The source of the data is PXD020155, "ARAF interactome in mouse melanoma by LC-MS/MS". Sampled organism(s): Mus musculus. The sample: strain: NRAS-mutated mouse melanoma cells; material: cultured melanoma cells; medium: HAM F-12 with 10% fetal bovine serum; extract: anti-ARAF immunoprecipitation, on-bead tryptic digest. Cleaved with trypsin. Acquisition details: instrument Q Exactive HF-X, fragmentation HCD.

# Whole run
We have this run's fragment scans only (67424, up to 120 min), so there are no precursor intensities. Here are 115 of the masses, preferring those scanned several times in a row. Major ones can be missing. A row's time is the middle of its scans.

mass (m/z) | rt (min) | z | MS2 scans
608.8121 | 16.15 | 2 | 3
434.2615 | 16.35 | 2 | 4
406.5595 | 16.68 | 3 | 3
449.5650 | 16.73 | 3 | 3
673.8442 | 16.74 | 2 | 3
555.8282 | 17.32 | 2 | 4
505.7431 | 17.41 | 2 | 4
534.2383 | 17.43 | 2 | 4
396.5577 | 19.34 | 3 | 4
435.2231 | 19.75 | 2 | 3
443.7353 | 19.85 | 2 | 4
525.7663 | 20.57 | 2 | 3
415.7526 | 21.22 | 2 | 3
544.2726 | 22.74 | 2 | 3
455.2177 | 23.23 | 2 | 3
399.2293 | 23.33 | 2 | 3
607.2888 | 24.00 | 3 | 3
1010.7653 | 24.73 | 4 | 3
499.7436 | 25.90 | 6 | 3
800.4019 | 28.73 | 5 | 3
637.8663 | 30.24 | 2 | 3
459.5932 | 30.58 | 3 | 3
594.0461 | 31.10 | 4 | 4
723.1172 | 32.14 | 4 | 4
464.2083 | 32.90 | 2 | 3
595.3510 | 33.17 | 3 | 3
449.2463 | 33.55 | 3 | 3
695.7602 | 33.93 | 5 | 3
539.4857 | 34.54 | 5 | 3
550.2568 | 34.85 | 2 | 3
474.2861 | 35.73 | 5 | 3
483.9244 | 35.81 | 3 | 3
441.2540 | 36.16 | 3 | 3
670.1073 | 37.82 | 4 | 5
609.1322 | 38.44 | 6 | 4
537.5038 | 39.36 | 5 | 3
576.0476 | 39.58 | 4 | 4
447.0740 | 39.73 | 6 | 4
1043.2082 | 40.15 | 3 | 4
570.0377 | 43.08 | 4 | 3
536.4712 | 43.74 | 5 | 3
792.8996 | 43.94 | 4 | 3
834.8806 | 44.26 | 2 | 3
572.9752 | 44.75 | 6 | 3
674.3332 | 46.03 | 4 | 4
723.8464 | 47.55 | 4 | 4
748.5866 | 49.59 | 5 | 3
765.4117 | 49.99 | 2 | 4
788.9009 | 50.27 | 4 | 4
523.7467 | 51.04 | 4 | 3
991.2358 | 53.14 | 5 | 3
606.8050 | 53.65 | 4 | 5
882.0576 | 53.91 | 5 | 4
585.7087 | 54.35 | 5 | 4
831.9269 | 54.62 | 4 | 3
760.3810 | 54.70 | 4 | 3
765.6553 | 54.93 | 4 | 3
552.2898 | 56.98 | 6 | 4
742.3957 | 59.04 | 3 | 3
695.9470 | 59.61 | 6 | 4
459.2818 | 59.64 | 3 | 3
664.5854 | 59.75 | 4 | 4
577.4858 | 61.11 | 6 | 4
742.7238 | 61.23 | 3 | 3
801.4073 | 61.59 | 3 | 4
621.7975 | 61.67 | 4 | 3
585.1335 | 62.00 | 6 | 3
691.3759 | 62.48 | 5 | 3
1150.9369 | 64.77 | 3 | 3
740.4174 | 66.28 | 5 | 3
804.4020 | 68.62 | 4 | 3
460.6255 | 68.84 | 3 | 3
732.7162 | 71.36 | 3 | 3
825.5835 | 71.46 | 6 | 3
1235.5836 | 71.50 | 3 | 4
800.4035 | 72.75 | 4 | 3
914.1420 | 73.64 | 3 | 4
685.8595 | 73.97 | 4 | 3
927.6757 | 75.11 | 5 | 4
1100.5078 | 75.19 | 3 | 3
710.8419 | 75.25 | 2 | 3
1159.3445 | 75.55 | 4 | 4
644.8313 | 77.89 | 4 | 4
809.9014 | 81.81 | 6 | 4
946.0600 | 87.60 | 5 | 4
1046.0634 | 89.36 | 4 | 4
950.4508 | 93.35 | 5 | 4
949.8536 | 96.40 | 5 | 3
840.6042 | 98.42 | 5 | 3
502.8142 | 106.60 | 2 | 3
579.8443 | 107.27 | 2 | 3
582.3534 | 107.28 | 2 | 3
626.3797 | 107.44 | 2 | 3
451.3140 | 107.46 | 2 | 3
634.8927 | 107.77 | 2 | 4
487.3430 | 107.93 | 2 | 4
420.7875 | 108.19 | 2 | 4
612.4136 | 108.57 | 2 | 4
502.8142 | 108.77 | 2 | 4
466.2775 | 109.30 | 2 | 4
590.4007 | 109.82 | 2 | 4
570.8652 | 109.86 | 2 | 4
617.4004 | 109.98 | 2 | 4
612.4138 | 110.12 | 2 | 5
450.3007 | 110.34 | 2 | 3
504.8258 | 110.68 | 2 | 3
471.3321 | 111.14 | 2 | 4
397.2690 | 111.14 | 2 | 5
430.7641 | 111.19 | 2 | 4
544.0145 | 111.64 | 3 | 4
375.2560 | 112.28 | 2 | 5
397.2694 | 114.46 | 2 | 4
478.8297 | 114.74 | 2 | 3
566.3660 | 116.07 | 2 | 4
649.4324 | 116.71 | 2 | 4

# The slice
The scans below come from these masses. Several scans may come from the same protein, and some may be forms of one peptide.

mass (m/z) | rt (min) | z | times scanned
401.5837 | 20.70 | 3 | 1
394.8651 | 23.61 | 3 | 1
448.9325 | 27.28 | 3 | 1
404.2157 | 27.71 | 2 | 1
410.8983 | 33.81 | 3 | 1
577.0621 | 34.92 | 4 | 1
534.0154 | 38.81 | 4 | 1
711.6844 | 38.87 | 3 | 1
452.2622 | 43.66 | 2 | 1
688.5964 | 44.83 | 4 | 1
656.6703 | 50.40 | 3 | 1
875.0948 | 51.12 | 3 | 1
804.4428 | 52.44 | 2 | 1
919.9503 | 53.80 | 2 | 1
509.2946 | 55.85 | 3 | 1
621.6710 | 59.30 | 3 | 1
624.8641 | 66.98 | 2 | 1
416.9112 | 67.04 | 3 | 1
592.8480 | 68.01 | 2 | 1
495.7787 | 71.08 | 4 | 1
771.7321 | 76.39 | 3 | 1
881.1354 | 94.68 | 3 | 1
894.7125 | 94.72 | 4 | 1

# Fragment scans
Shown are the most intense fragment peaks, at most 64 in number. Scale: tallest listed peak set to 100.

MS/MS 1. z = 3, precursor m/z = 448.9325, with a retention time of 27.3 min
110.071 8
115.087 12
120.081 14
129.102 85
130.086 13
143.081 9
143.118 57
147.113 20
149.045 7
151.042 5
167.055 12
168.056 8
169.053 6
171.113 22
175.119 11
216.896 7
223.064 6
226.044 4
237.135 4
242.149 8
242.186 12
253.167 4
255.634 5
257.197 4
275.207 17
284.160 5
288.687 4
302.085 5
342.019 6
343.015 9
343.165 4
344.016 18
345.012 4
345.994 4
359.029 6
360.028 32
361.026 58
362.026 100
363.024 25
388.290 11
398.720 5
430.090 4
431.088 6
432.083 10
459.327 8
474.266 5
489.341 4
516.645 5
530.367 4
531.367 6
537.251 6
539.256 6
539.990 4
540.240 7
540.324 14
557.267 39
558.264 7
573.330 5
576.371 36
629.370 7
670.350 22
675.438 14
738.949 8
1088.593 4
Assignments: 120.081 b2-H2O++ | 129.102 y1-H2O | 130.086 y1-NH3 | 147.113 y1 | 257.197 y2-H2O | 275.207 y2 | 288.687 y5++ | 388.290 y3 | 489.341 y4 | 539.256 b5-H2O | 540.240 b5-NH3 | 557.267 b5 | 576.371 y5 | 670.350 b6 | 675.438 y6
ID: KQANDLVSTLKK, 99%
From: Unconventional myosin-If (Myo1f, P70248)

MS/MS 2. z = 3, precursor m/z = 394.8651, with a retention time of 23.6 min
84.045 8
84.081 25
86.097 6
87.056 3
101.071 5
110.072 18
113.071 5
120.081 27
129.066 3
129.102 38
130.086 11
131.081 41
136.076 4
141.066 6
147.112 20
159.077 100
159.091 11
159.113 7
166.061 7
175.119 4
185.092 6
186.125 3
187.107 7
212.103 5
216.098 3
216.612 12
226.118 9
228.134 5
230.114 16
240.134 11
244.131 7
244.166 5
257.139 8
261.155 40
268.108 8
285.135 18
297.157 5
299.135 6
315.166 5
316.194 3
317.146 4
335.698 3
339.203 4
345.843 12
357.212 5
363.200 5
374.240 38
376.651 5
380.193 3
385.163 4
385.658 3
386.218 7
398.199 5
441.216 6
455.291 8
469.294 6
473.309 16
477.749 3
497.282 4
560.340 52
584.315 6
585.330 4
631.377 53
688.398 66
Assignments: 84.045 Imm-Q-NH3 | 84.081 Imm-K-NH3 | 87.056 Imm-N | 101.071 Imm-Q | 110.072 Imm-H | 120.081 Imm-F | 129.102 y1-H2O | 130.086 y1-NH3 | 147.112 y1 | 159.091 Imm-W | 257.139 a2 | 285.135 b2 | 345.843 y8+++ | 441.216 y7-NH3++ | 497.282 y4 | 584.315 y5
ID: FHWQSHNVK, 95% or FHWQSHVNK, 5%
The peaks leave doubt about the order of one residue pair.
From: Unconventional myosin-If (Myo1f, P70248)
Apparently also in the isolation window: TGASVLNK (2+, m/z 395.23): 159.077 b2 | 230.114 b3 | 261.155 y2 | 317.146 b4 | 374.240 y3 | 473.309 y4 | 560.340 y5 | 631.377 y6 | 688.398 y7

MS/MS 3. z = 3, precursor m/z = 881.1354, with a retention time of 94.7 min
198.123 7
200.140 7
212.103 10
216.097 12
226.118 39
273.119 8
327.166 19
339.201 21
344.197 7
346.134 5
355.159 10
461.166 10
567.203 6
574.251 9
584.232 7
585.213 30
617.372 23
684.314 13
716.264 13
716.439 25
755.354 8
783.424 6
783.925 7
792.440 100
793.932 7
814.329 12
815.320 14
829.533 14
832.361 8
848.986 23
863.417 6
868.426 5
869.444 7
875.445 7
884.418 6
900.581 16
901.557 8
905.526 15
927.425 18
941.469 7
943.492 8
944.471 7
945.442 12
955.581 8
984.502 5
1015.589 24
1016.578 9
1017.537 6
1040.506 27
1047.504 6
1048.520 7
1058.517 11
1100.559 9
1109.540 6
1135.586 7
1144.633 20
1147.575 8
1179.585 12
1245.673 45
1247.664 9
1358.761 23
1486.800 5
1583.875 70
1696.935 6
Assignments: 198.123 int PQ-CO | 200.140 y3-NH3++ | 216.097 b2 | 226.118 int PQ | 273.119 b3 | 339.201 int LPQ | 355.159 b4-NH3 | 461.166 int VDDM | 584.232 b6-H2O | 585.213 b6-NH3 | 617.372 y5 | 716.264 b7-NH3 | 716.439 y6 | 783.424 y14-H2O++ | 783.925 y14-NH3++ | 792.440 y14++ | 814.329 b8-H2O | 815.320 b8-NH3 | 829.533 y7 | 832.361 b8 | 848.986 y15++ | 875.445 prec-NH3+++ | 905.526 y16++ | 927.425 b9-H2O | 945.442 b9 | 1015.589 y9 | 1040.506 b10-H2O | 1058.517 b10 | 1144.633 y10 | 1245.673 y11 | 1358.761 y12 | 1486.800 y13 | 1583.875 y14 | 1696.935 y15
ID: QSGVDDMVLLPQITEDAIVSNLRK, 99%
From: a variant or close relative of Unconventional myosin-If (Myo1f, P70248)

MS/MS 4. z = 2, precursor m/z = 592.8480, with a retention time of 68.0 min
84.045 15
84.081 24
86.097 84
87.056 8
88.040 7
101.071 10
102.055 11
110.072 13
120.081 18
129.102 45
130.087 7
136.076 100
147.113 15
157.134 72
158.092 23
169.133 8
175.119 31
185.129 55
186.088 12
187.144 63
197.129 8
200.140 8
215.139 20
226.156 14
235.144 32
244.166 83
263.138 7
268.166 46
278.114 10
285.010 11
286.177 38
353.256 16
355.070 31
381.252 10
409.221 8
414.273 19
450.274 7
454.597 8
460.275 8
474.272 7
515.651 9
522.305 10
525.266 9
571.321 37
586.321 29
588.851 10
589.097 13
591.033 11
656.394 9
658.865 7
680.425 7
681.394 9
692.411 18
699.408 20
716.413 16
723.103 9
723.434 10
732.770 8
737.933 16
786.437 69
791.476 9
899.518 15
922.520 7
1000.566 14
Assignments: 84.081 Imm-K-NH3 | 86.097 Imm-L/I | 88.040 Imm-D | 129.102 y1-H2O | 130.087 y1-NH3 | 147.113 y1 | 157.134 a2 | 185.129 b2 | 187.144 int LT-CO | 197.129 int LT-H2O | 215.139 int LT | 226.156 y2-H2O | 244.166 y2 | 268.166 b3-H2O | 286.177 b3 | 381.252 b4-H2O | 414.273 y4 | 586.321 y6 | 656.394 b7 | 681.394 y7-H2O | 699.408 y7 | 786.437 y8 | 899.518 y9 | 1000.566 y10
ID: ALTISIGDGLPK, 99%
From: a variant or close relative of Unconventional myosin-If (Myo1f, P70248)
Apparently also in the isolation window: VYNATSDADLKEHMVGIIFSR (4+, m/z 592.30): 175.119 y1 | 263.138 b2 | 409.221 y3 | 522.305 y4 | 692.411 y6 | 791.476 y7 | 922.520 y8

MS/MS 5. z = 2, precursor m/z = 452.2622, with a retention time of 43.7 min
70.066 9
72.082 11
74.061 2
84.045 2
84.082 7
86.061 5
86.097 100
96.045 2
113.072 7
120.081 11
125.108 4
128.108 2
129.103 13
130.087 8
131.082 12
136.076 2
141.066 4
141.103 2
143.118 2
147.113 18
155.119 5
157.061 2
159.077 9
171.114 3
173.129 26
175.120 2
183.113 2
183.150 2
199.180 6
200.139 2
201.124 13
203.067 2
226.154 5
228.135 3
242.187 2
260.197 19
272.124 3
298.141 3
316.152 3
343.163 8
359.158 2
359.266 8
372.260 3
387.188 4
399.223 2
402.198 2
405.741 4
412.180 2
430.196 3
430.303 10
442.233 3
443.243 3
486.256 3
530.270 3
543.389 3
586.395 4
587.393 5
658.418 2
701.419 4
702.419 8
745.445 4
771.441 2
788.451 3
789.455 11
Assignments: 72.082 Imm-V | 74.061 Imm-T | 84.082 Imm-K-NH3 | 86.097 Imm-L/I | 129.103 y1-H2O | 130.087 y1-NH3 | 131.082 a2 | 141.066 b2-H2O | 143.118 int AV-CO | 147.113 y1 | 159.077 b2 | 171.114 int AV | 203.067 int SD | 242.187 y2-H2O | 260.197 y2 | 298.141 int SDL-H2O | 316.152 int SDL | 359.266 y3 | 387.188 int SDLA | 399.223 int DLAV | 430.303 y4 | 543.389 y5 | 658.418 y6 | 745.445 y7
ID: GTSDLAVLK, 99%
From: a variant or close relative of Unconventional myosin-If (Myo1f, P70248)

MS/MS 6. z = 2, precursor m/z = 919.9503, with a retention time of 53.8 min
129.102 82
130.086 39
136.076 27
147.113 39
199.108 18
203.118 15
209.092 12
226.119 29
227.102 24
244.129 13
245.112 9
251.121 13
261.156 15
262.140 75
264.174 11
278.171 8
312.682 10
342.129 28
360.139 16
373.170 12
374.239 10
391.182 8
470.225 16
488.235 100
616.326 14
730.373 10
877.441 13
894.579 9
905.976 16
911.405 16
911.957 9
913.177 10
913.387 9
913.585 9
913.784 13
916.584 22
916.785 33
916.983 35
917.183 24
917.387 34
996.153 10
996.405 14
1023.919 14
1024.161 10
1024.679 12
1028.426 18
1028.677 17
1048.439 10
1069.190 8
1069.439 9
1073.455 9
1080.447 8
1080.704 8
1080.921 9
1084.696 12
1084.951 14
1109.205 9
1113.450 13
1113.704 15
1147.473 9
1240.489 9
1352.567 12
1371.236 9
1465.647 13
Assignments: 129.102 y1-H2O | 130.086 y1-NH3 | 136.076 Imm-Y | 147.113 y1 | 244.129 y2-NH3 | 261.156 y2 | 374.239 y3 | 1352.567 b11 | 1465.647 b12
ID: YEEMREEASNILLNK, 90%
From: Unconventional myosin-If (Myo1f, P70248)

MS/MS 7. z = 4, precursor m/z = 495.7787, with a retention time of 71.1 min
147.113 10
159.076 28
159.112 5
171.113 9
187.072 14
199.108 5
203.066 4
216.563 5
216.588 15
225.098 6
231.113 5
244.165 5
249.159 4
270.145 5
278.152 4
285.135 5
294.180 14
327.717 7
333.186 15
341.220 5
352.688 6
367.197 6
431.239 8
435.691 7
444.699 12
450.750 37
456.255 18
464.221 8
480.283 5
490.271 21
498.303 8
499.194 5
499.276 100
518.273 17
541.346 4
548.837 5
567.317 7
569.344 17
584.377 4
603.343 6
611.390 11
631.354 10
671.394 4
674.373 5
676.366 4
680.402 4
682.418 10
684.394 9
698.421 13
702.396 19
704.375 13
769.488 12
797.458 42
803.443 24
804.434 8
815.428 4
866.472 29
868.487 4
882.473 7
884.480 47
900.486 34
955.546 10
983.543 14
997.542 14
Assignments: 147.113 y1 | 159.076 a2 | 171.113 int PT-CO | 187.072 b2 | 199.108 int PT | 203.066 int DS | 225.098 int SH | 270.145 int PTA | 285.135 int HF | 294.180 y2 | 333.186 y9+++ | 367.197 int PPTA | 431.239 y3 | 450.750 y8++ | 456.255 b4 | 480.283 int PPTAI | 490.271 y9-H2O++ | 498.303 int RLLD | 499.276 y9++ | 518.273 y4 | 541.346 a5 | 569.344 b5 | 631.354 y5 | 682.418 b6 | 702.396 y6 | 797.458 b7 | 803.443 y7 | 866.472 b8-H2O | 882.473 y8-H2O | 884.480 b8 | 900.486 y8 | 983.543 b9 | 997.542 y9
ID: DAIRLLDSVPPTAISHFK, 99%
From: Nucleolar RNA helicase 2 (Ddx21, Q9JIK5)

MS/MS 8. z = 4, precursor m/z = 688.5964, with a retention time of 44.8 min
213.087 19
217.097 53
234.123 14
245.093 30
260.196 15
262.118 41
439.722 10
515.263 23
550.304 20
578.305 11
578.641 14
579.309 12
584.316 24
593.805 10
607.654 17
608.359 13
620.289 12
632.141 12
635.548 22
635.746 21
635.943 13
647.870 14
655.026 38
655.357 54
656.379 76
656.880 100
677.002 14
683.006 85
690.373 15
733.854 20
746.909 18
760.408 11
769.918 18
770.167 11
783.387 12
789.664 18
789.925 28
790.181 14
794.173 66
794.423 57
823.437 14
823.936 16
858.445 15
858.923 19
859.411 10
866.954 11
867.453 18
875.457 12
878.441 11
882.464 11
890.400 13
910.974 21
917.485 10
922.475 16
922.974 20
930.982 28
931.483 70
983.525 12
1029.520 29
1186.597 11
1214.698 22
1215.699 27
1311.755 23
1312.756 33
Assignments: 593.805 y11++ | 620.289 b11++ | 690.373 y6 | 733.854 b13++ | 783.387 b14++ | 1186.597 y11
ID: ARPPSEHSTEFLNVPDQGVAGMQRK, 60%
From: Unconventional myosin-If (Myo1f, P70248), if the peptide is right

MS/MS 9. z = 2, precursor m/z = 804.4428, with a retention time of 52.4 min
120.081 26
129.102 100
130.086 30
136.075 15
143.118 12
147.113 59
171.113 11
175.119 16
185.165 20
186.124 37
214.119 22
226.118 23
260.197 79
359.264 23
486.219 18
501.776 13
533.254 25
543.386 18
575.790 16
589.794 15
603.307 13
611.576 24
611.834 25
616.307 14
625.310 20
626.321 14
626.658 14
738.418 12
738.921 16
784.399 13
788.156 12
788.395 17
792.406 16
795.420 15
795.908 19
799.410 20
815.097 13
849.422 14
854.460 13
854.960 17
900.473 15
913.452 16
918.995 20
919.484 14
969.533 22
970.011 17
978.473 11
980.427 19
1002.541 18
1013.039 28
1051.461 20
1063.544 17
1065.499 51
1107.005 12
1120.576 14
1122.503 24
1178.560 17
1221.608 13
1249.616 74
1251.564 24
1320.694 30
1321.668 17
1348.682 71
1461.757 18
Compared with scan 5, the neutral mass is about 704.36 Da heavier. Shared peaks include scan 5's y1, y2, y3 and y5.
Assignments: 120.081 Imm-F | 129.102 y1-H2O | 130.086 y1-NH3 | 143.118 int AV-CO | 147.113 y1 | 171.113 int AV | 186.124 a2 | 214.119 b2 | 260.197 y2 | 359.264 y3 | 533.254 b10++ | 543.386 y5 | 589.794 b11++ | 616.307 b12-H2O++ | 625.310 b12++ | 738.418 y14-H2O++ | 738.921 y14-H2O++ M+1 | 1065.499 b10 | 1249.616 b12 | 1320.694 a13 | 1348.682 b13 | 1461.757 b14
ID: NVTFSRGTSDLAVLK, 90%
From: a variant or close relative of Unconventional myosin-If (Myo1f, P70248)

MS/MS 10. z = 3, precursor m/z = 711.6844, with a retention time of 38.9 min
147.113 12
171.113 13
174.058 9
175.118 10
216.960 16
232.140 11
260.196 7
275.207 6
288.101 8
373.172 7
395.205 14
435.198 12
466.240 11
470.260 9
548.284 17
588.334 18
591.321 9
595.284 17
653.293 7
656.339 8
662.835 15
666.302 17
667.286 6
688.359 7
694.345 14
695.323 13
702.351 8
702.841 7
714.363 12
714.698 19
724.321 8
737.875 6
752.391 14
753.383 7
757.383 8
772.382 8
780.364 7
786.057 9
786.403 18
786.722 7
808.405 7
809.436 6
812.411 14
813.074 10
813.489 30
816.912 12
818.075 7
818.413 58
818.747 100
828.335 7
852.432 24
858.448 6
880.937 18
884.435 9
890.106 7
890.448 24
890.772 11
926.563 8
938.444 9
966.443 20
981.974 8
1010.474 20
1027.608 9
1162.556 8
Assignments: 147.113 y1 | 171.113 b2 | 275.207 y2 | 373.172 b4 | 588.334 y5 | 752.391 y13++ | 808.405 y14-NH3++ | 813.489 y7 | 816.912 y14++ | 828.335 b9-H2O | 852.432 y15++ | 880.937 y16++ | 926.563 y8 | 938.444 y17++ | 981.974 y18++ | 1010.474 y19++ | 1027.608 y9
ID: LGSDGAEESMETLPKPSEKK, 99%
From: Nucleolar RNA helicase 2 (Ddx21, Q9JIK5)

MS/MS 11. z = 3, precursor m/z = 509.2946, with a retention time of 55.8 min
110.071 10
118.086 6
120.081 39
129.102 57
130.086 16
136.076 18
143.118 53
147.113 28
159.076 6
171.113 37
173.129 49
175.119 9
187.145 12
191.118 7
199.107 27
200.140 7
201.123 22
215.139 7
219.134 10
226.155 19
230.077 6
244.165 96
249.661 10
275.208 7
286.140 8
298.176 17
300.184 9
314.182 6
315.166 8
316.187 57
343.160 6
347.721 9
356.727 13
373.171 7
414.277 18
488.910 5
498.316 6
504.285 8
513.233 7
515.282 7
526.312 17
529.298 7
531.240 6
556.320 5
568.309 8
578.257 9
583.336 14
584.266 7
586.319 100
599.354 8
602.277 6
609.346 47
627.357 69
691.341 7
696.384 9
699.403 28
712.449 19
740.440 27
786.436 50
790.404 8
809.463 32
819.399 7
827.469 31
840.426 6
Compared with scan 4, the neutral mass is about 341.18 Da heavier. The peaks in common include that scan's y1, y2, y6, y7 and y8. Moved by the same mass: scan 4's b2 to 526.312 (b6 here), b3 to 627.357 (b7 here).
Assignments: 129.102 y1-H2O | 130.086 y1-NH3 | 143.118 int IG-CO | 147.113 y1 | 171.113 int IG | 173.129 int IS-CO | 187.145 int LT-CO | 201.123 int IS | 215.139 int LT | 226.155 y2-H2O | 230.077 int GDG | 244.165 y2 | 286.140 int IGD | 314.182 b7++ | 343.160 int IGDG | 373.171 int SIGD | 498.316 a6 | 526.312 b6 | 529.298 y5 | 568.309 y6-H2O | 586.319 y6 | 609.346 b7-H2O | 627.357 b7 | 699.403 y7 | 712.449 a8 | 740.440 b8 | 786.436 y8 | 809.463 b9-H2O | 827.469 b9
ID: AGGRALTISIGDGLPK, 99%
From: a variant or close relative of Unconventional myosin-If (Myo1f, P70248)

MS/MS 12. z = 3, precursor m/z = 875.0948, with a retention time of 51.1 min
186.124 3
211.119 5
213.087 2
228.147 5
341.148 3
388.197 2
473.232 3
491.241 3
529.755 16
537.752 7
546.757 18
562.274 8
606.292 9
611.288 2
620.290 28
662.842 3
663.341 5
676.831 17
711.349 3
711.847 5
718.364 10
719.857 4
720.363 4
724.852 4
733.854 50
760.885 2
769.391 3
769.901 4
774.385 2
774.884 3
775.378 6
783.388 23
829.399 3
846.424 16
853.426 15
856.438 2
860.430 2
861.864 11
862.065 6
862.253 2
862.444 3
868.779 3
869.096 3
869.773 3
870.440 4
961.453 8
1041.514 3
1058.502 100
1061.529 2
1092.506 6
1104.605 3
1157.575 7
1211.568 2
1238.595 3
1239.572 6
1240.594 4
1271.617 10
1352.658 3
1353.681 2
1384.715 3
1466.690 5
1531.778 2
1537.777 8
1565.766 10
Assignments: 211.119 b2-NH3 | 213.087 int PD | 228.147 b2 | 341.148 int PDQ | 388.197 b7++ | 473.232 b9-H2O++ | 491.241 y4 | 529.755 y10++ | 537.752 b10-H2O++ | 546.757 b10++ | 562.274 y5 | 611.288 b11-H2O++ | 620.290 b11++ | 676.831 b12++ | 718.364 y7 | 724.852 b13-H2O++ | 733.854 b13++ | 774.385 b14-H2O++ | 774.884 b14-NH3++ | 775.378 b7 | 783.388 b14++ | 829.399 y8-NH3 | 846.424 y8 | 869.096 prec-H2O+++ | 961.453 y9 | 1058.502 y10 | 1092.506 b10 | 1157.575 y11 | 1239.572 b11 | 1271.617 y12 | 1352.658 b12 | 1466.690 b13 | 1531.778 y14 | 1537.777 a14 | 1565.766 b14
ID: ARPPSEHSTEFLNVPDQGVAGMQR, 99%
From: Unconventional myosin-If (Myo1f, P70248)

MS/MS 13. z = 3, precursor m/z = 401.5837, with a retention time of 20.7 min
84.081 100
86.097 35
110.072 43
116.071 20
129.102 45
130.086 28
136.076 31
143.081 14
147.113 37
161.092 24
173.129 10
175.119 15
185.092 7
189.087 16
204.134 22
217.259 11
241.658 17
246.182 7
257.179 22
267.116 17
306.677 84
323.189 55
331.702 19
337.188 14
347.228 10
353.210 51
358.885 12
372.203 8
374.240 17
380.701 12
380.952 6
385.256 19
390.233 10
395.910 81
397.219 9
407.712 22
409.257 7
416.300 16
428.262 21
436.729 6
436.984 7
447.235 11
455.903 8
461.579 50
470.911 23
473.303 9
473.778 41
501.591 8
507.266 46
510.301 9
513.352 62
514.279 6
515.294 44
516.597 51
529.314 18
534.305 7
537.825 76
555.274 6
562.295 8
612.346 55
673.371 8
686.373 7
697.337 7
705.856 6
Assignments: 84.081 Imm-K-NH3 | 86.097 Imm-L/I | 136.076 Imm-Y | 175.119 y1 | 257.179 y4++ | 337.188 b5-NH3++ | 395.910 prec-NH3+++ | 416.300 y3 | 513.352 y4 | 534.305 a4 | 562.295 b4 | 673.371 b5-NH3
ID: RLEYKPIKR, 90%
From: Pyruvate carboxylase (Pcx, Q3T9S7)

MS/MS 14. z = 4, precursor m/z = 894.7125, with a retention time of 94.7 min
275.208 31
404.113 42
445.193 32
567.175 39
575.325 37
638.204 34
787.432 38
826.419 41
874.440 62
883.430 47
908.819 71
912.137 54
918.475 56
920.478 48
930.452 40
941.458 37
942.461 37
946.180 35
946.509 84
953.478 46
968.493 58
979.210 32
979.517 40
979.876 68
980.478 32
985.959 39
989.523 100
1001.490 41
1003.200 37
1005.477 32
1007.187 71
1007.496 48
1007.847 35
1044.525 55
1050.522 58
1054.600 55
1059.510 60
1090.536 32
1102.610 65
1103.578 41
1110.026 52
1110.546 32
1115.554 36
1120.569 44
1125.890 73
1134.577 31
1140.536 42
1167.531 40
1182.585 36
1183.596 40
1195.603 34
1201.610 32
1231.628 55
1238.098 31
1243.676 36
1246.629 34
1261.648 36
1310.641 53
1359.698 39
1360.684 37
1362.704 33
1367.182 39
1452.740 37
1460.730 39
Assignments: 275.208 y2 | 445.193 b4 | 787.432 y6 | 918.475 y7 | 968.493 y24+++ | 989.523 y8 | 1044.525 y17++ | 1102.610 y9 | 1125.890 y28+++ | 1182.585 y19++ | 1195.603 b11-NH3 | 1231.628 y10 | 1238.098 y20-NH3++ | 1246.629 y20++ | 1310.641 y21++ | 1359.698 y11 | 1367.182 y22++ | 1460.730 y12
ID: TVEDLDGLIQQIYRDQDLTQEIAMEHFVKK, 90%
From: A-kinase anchor protein 8-like (Akap8l, Q9R0L7)

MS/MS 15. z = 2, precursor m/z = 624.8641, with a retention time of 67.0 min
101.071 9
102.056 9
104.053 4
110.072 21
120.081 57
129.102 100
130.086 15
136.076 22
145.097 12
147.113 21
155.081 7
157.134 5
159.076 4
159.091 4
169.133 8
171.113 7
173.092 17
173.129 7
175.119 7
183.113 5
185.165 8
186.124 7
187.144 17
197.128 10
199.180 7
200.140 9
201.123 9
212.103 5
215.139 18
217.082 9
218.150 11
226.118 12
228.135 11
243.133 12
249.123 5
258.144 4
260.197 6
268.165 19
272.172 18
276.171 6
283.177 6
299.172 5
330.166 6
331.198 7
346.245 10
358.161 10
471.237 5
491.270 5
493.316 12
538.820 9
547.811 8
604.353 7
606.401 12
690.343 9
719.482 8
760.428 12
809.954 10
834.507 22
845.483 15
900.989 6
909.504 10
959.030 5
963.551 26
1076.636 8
Assignments: 102.056 Imm-E | 120.081 Imm-F | 129.102 y1-H2O | 130.086 y1-NH3 | 145.097 a2 | 147.113 y1 | 155.081 b2-H2O | 173.092 b2 | 200.140 y2-H2O | 201.123 y2-NH3 | 218.150 y2 | 268.165 b3-H2O | 346.245 y3 | 358.161 int IED | 493.316 y4 | 538.820 y9++ | 606.401 y5 | 719.482 y6 | 834.507 y7 | 963.551 y8 | 1076.636 y9
ID: ATIEDILFKAK, 99%
From: General transcription factor IIH subunit 2 (Gtf2h2, Q9JIB4)

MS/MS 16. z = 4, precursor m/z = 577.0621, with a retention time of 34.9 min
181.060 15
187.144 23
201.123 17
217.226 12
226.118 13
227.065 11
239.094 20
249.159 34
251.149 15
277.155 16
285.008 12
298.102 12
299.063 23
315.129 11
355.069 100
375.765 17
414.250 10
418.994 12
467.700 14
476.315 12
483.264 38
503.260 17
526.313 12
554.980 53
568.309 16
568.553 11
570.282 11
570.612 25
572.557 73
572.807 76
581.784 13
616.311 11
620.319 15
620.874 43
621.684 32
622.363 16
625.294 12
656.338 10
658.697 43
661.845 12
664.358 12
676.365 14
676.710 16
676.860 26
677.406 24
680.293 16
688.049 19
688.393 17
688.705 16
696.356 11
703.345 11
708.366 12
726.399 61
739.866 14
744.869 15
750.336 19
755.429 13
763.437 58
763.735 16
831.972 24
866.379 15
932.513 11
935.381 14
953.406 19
Assignments: 227.065 b2-NH3 | 298.102 b3-NH3 | 315.129 b3 | 414.250 y10+++ | 467.700 b9-H2O++ | 554.980 y14+++ | 572.557 prec-H2O++++ | 572.807 prec-NH3++++ | 581.784 b11++ | 620.874 y10++ | 621.684 y16+++ | 625.294 b6-H2O | 677.406 y11++ | 688.049 y18+++ | 726.399 y19+++ | 763.437 y13++ | 831.972 y14++ | 935.381 b9-NH3
ID: QDAQSLHGDIPQKQREITLK, 90%
From: Nucleolar RNA helicase 2 (Ddx21, Q9JIK5)

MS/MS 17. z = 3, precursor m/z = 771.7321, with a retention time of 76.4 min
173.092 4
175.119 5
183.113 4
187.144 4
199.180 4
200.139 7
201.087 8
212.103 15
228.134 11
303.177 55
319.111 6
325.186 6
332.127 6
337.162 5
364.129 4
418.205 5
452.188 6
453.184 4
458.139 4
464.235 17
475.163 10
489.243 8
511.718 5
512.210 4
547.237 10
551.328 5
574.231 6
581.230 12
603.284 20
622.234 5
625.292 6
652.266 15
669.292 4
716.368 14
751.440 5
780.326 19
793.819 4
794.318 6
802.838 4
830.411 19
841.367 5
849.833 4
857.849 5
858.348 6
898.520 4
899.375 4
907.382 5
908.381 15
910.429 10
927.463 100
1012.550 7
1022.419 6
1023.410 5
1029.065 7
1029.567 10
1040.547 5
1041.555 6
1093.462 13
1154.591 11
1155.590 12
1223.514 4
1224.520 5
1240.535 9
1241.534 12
Assignments: 173.092 a2 | 201.087 b2 | 332.127 b3 | 751.440 y6 | 898.520 y7 | 1012.550 y8
ID: AEMIIEKNTDGVNFYNILTK, 90%
From: Retinoid-inducible serine carboxypeptidase (Scpep1, Q920A5)

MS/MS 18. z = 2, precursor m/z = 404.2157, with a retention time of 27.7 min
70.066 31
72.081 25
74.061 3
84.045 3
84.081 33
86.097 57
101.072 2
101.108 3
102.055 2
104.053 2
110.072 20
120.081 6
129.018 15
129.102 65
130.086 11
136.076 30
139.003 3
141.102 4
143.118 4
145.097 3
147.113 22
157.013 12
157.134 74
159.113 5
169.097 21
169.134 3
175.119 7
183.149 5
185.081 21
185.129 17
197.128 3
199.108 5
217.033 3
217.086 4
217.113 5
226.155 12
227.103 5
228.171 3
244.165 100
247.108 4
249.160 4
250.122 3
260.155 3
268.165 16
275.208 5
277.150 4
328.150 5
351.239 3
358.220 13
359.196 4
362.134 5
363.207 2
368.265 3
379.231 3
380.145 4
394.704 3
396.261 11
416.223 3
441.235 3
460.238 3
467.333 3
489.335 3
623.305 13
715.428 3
Assignments: 70.066 Imm-P | 74.061 Imm-T | 84.081 Imm-K-NH3 | 86.097 Imm-L/I | 101.108 Imm-K | 129.102 y1-H2O | 130.086 y1-NH3 | 136.076 Imm-Y | 147.113 y1 | 157.134 a2 | 185.129 b2 | 226.155 y2-H2O | 244.165 y2 | 359.196 y3 | 362.134 int YTD-H2O | 380.145 int YTD | 460.238 y4 | 623.305 y5
ID: ALYTDPK, 98%
From: Retinoid-inducible serine carboxypeptidase (Scpep1, Q920A5)

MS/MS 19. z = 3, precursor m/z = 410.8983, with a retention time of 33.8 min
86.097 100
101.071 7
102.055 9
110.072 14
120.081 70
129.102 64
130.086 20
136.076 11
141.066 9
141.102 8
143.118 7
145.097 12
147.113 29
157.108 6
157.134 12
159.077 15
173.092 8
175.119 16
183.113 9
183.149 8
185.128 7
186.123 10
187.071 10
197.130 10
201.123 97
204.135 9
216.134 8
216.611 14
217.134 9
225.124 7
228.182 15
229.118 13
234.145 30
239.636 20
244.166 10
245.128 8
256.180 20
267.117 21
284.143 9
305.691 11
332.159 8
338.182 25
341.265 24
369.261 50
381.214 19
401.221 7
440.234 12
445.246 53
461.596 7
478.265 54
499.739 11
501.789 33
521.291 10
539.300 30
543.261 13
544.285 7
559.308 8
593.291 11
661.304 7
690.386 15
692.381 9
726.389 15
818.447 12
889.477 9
Assignments: 86.097 Imm-L/I | 101.071 Imm-Q | 129.102 y1-H2O | 130.086 y1-NH3 | 147.113 y1 | 173.092 y4-NH3++ | 186.123 y2-H2O | 201.123 a2 | 204.135 y2 | 229.118 b2 | 445.246 y9++ | 501.789 y10++ | 690.386 y7 | 818.447 y8 | 889.477 y9
ID: DLIAQARTGTGK, 99%
From: Nucleolar RNA helicase 2 (Ddx21, Q9JIK5) (or a close relative)

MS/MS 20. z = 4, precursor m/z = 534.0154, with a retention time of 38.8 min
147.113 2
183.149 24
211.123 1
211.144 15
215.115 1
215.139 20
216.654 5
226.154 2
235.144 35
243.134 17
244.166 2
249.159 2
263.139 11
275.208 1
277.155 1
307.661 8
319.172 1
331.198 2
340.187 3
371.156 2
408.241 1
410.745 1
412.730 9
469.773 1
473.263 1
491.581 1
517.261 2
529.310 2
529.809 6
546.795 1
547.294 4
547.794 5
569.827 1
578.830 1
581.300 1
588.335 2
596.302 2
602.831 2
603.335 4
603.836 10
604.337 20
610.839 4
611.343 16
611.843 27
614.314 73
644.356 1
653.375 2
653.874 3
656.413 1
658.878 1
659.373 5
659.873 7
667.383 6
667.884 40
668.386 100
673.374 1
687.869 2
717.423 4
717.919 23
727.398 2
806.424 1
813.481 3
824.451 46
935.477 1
Same neutral mass as scan 10, at another charge and at about the same time. The peaks in common include scan 10's y1, y2, y5 and y7.
Assignments: 147.113 y1 | 275.208 y2 | 569.827 y10-H2O++ | 578.830 y10++ | 588.335 y5 | 644.356 y11++ | 687.869 y12++ | 813.481 y7
ID: LGSDGAEESMETLPKPSEKK, 90%
From: Nucleolar RNA helicase 2 (Ddx21, Q9JIK5)
Apparently also in the isolation window: IEPIPGESPK (2+, m/z 533.79): 243.134 b2 | 244.166 y2 | 331.198 y3 | 340.187 b3 | 517.261 y5 | 614.314 y6 | 727.398 y7 | 824.451 y8

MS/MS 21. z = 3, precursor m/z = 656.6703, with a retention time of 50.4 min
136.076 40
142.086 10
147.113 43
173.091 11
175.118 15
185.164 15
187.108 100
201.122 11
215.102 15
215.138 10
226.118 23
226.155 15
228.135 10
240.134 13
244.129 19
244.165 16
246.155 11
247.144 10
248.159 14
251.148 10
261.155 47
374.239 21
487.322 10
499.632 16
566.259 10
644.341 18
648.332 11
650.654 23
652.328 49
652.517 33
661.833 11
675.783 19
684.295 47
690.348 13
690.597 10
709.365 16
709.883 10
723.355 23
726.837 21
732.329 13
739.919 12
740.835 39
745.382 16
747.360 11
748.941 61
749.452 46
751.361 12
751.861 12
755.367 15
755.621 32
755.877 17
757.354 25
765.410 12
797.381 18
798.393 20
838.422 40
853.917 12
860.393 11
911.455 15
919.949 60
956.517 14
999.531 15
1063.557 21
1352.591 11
Assignments: 136.076 Imm-Y | 147.113 y1 | 244.129 y2-NH3 | 244.165 y4++ | 261.155 y2 | 374.239 y3 | 487.322 y4 | 650.654 prec-NH3+++ | 675.783 b11-NH3++ | 684.295 b11++ | 732.329 b12-NH3++ | 740.835 b12++ | 797.381 b13++ | 838.422 y14++ | 853.917 b14++ | 919.949 y15++
ID: KYEEMREEASNILLNK as its M+1 isotope, 99%
From: Unconventional myosin-If (Myo1f, P70248)

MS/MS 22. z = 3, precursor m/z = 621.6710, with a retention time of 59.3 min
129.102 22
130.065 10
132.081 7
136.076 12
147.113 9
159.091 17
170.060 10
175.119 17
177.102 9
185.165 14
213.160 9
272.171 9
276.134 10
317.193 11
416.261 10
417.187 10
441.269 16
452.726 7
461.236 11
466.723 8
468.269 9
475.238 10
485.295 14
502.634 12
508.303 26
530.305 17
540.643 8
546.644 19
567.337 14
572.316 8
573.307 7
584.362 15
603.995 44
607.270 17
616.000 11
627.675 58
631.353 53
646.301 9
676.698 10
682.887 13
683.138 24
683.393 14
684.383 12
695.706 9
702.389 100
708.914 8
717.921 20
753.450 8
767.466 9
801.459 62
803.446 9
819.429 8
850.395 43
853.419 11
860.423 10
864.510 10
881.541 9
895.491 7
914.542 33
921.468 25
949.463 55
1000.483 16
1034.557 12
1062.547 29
Assignments: 175.119 y1 | 177.102 a2 | 185.165 int VL-CO | 213.160 int VL | 317.193 y3 | 416.261 y4 | 417.187 b8-NH3++ | 466.723 b9-NH3++ | 475.238 b4 | 530.305 y5 | 616.000 prec-NH3+++ | 631.353 y6 | 646.301 b6 | 684.383 y7-H2O | 702.389 y7 | 801.459 y8 | 850.395 b8 | 914.542 y9 | 921.468 a9 | 949.463 b9 | 1034.557 a10 | 1062.547 b10
ID: GFRNGNFGVLVATNVAAR, 99%
From: Nucleolar RNA helicase 2 (Ddx21, Q9JIK5)

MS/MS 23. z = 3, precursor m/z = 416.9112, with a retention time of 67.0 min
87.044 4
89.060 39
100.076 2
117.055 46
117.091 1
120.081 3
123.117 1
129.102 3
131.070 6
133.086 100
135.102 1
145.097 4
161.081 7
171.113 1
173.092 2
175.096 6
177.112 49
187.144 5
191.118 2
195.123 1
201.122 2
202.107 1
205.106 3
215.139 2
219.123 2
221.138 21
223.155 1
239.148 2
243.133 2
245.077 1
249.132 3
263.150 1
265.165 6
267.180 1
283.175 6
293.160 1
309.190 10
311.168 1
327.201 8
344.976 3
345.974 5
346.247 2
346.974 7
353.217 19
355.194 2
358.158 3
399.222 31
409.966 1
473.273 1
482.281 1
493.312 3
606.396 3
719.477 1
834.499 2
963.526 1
Same neutral mass as scan 15, at another charge and at about the same time. Shared peaks include that scan's b2, y3, y4, y5, y6 and y7.
Assignments: 120.081 Imm-F | 129.102 y1-H2O | 145.097 a2 | 173.092 b2 | 201.122 y2-NH3 | 346.247 y3 | 473.273 y8-H2O++ | 482.281 y8++ | 493.312 y4 | 606.396 y5 | 719.477 y6 | 834.499 y7
ID: ATIEDILFKAK, 90%
From: General transcription factor IIH subunit 2 (Gtf2h2, Q9JIB4)

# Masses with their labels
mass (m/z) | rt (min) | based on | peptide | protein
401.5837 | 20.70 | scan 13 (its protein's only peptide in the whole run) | RLEYKPIKR | Pcx (rests on one peptide)
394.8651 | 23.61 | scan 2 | FHWQSHNVK | Myo1f
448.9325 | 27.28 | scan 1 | KQANDLVSTLKK | Myo1f
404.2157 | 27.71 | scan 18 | ALYTDPK | Scpep1
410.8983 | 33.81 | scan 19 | DLIAQARTGTGK | Ddx21 (or a close relative)
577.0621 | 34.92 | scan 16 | QDAQSLHGDIPQKQREITLK | Ddx21
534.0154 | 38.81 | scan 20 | LGSDGAEESMETLPKPSEKK | Ddx21
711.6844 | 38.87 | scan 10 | LGSDGAEESMETLPKPSEKK | Ddx21
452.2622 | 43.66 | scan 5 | GTSDLAVLK | a variant or close relative of Myo1f
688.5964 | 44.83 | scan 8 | ARPPSEHSTEFLNVPDQGVAGMQRK (uncertain) | Myo1f, if the peptide is right
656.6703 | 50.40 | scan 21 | KYEEMREEASNILLNK as its M+1 isotope | Myo1f
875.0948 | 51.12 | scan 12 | ARPPSEHSTEFLNVPDQGVAGMQR | Myo1f
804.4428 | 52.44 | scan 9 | NVTFSRGTSDLAVLK | a variant or close relative of Myo1f
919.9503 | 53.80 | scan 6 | YEEMREEASNILLNK | Myo1f
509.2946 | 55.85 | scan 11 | AGGRALTISIGDGLPK | a variant or close relative of Myo1f
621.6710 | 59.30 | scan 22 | GFRNGNFGVLVATNVAAR | Ddx21
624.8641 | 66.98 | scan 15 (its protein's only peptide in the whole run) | ATIEDILFKAK | Gtf2h2 (rests on one peptide)
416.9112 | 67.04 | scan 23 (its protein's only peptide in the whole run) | ATIEDILFKAK | Gtf2h2 (rests on one peptide)
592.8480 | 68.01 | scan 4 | ALTISIGDGLPK | a variant or close relative of Myo1f
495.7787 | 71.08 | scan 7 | DAIRLLDSVPPTAISHFK | Ddx21
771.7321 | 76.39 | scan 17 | AEMIIEKNTDGVNFYNILTK | Scpep1
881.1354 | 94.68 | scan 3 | QSGVDDMVLLPQITEDAIVSNLRK | a variant or close relative of Myo1f
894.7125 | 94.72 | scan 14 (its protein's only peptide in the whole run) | TVEDLDGLIQQIYRDQDLTQEIAMEHFVKK | Akap8l (rests on one peptide)

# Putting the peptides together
- Scans 1, 2, 3, 4, 5, 6, 9, 11, 12 and 21: 10 peptides of Unconventional myosin-If (Myo1f, P70248) or of its close relatives. Scan 8 may belong here too.
- Scans 7, 10, 16, 19, 20 and 22: 5 peptides of Nucleolar RNA helicase 2 (Ddx21, Q9JIK5). These scans cover residues 11-30, 297-308, 534-571 and 650-667 of its 851 residues. 1 of the peptides could also come from a close relative.
- Scans 17 and 18: 2 peptides of Retinoid-inducible serine carboxypeptidase (Scpep1, Q920A5). These scans cover residues 256-275 and 401-407 of its 452 residues.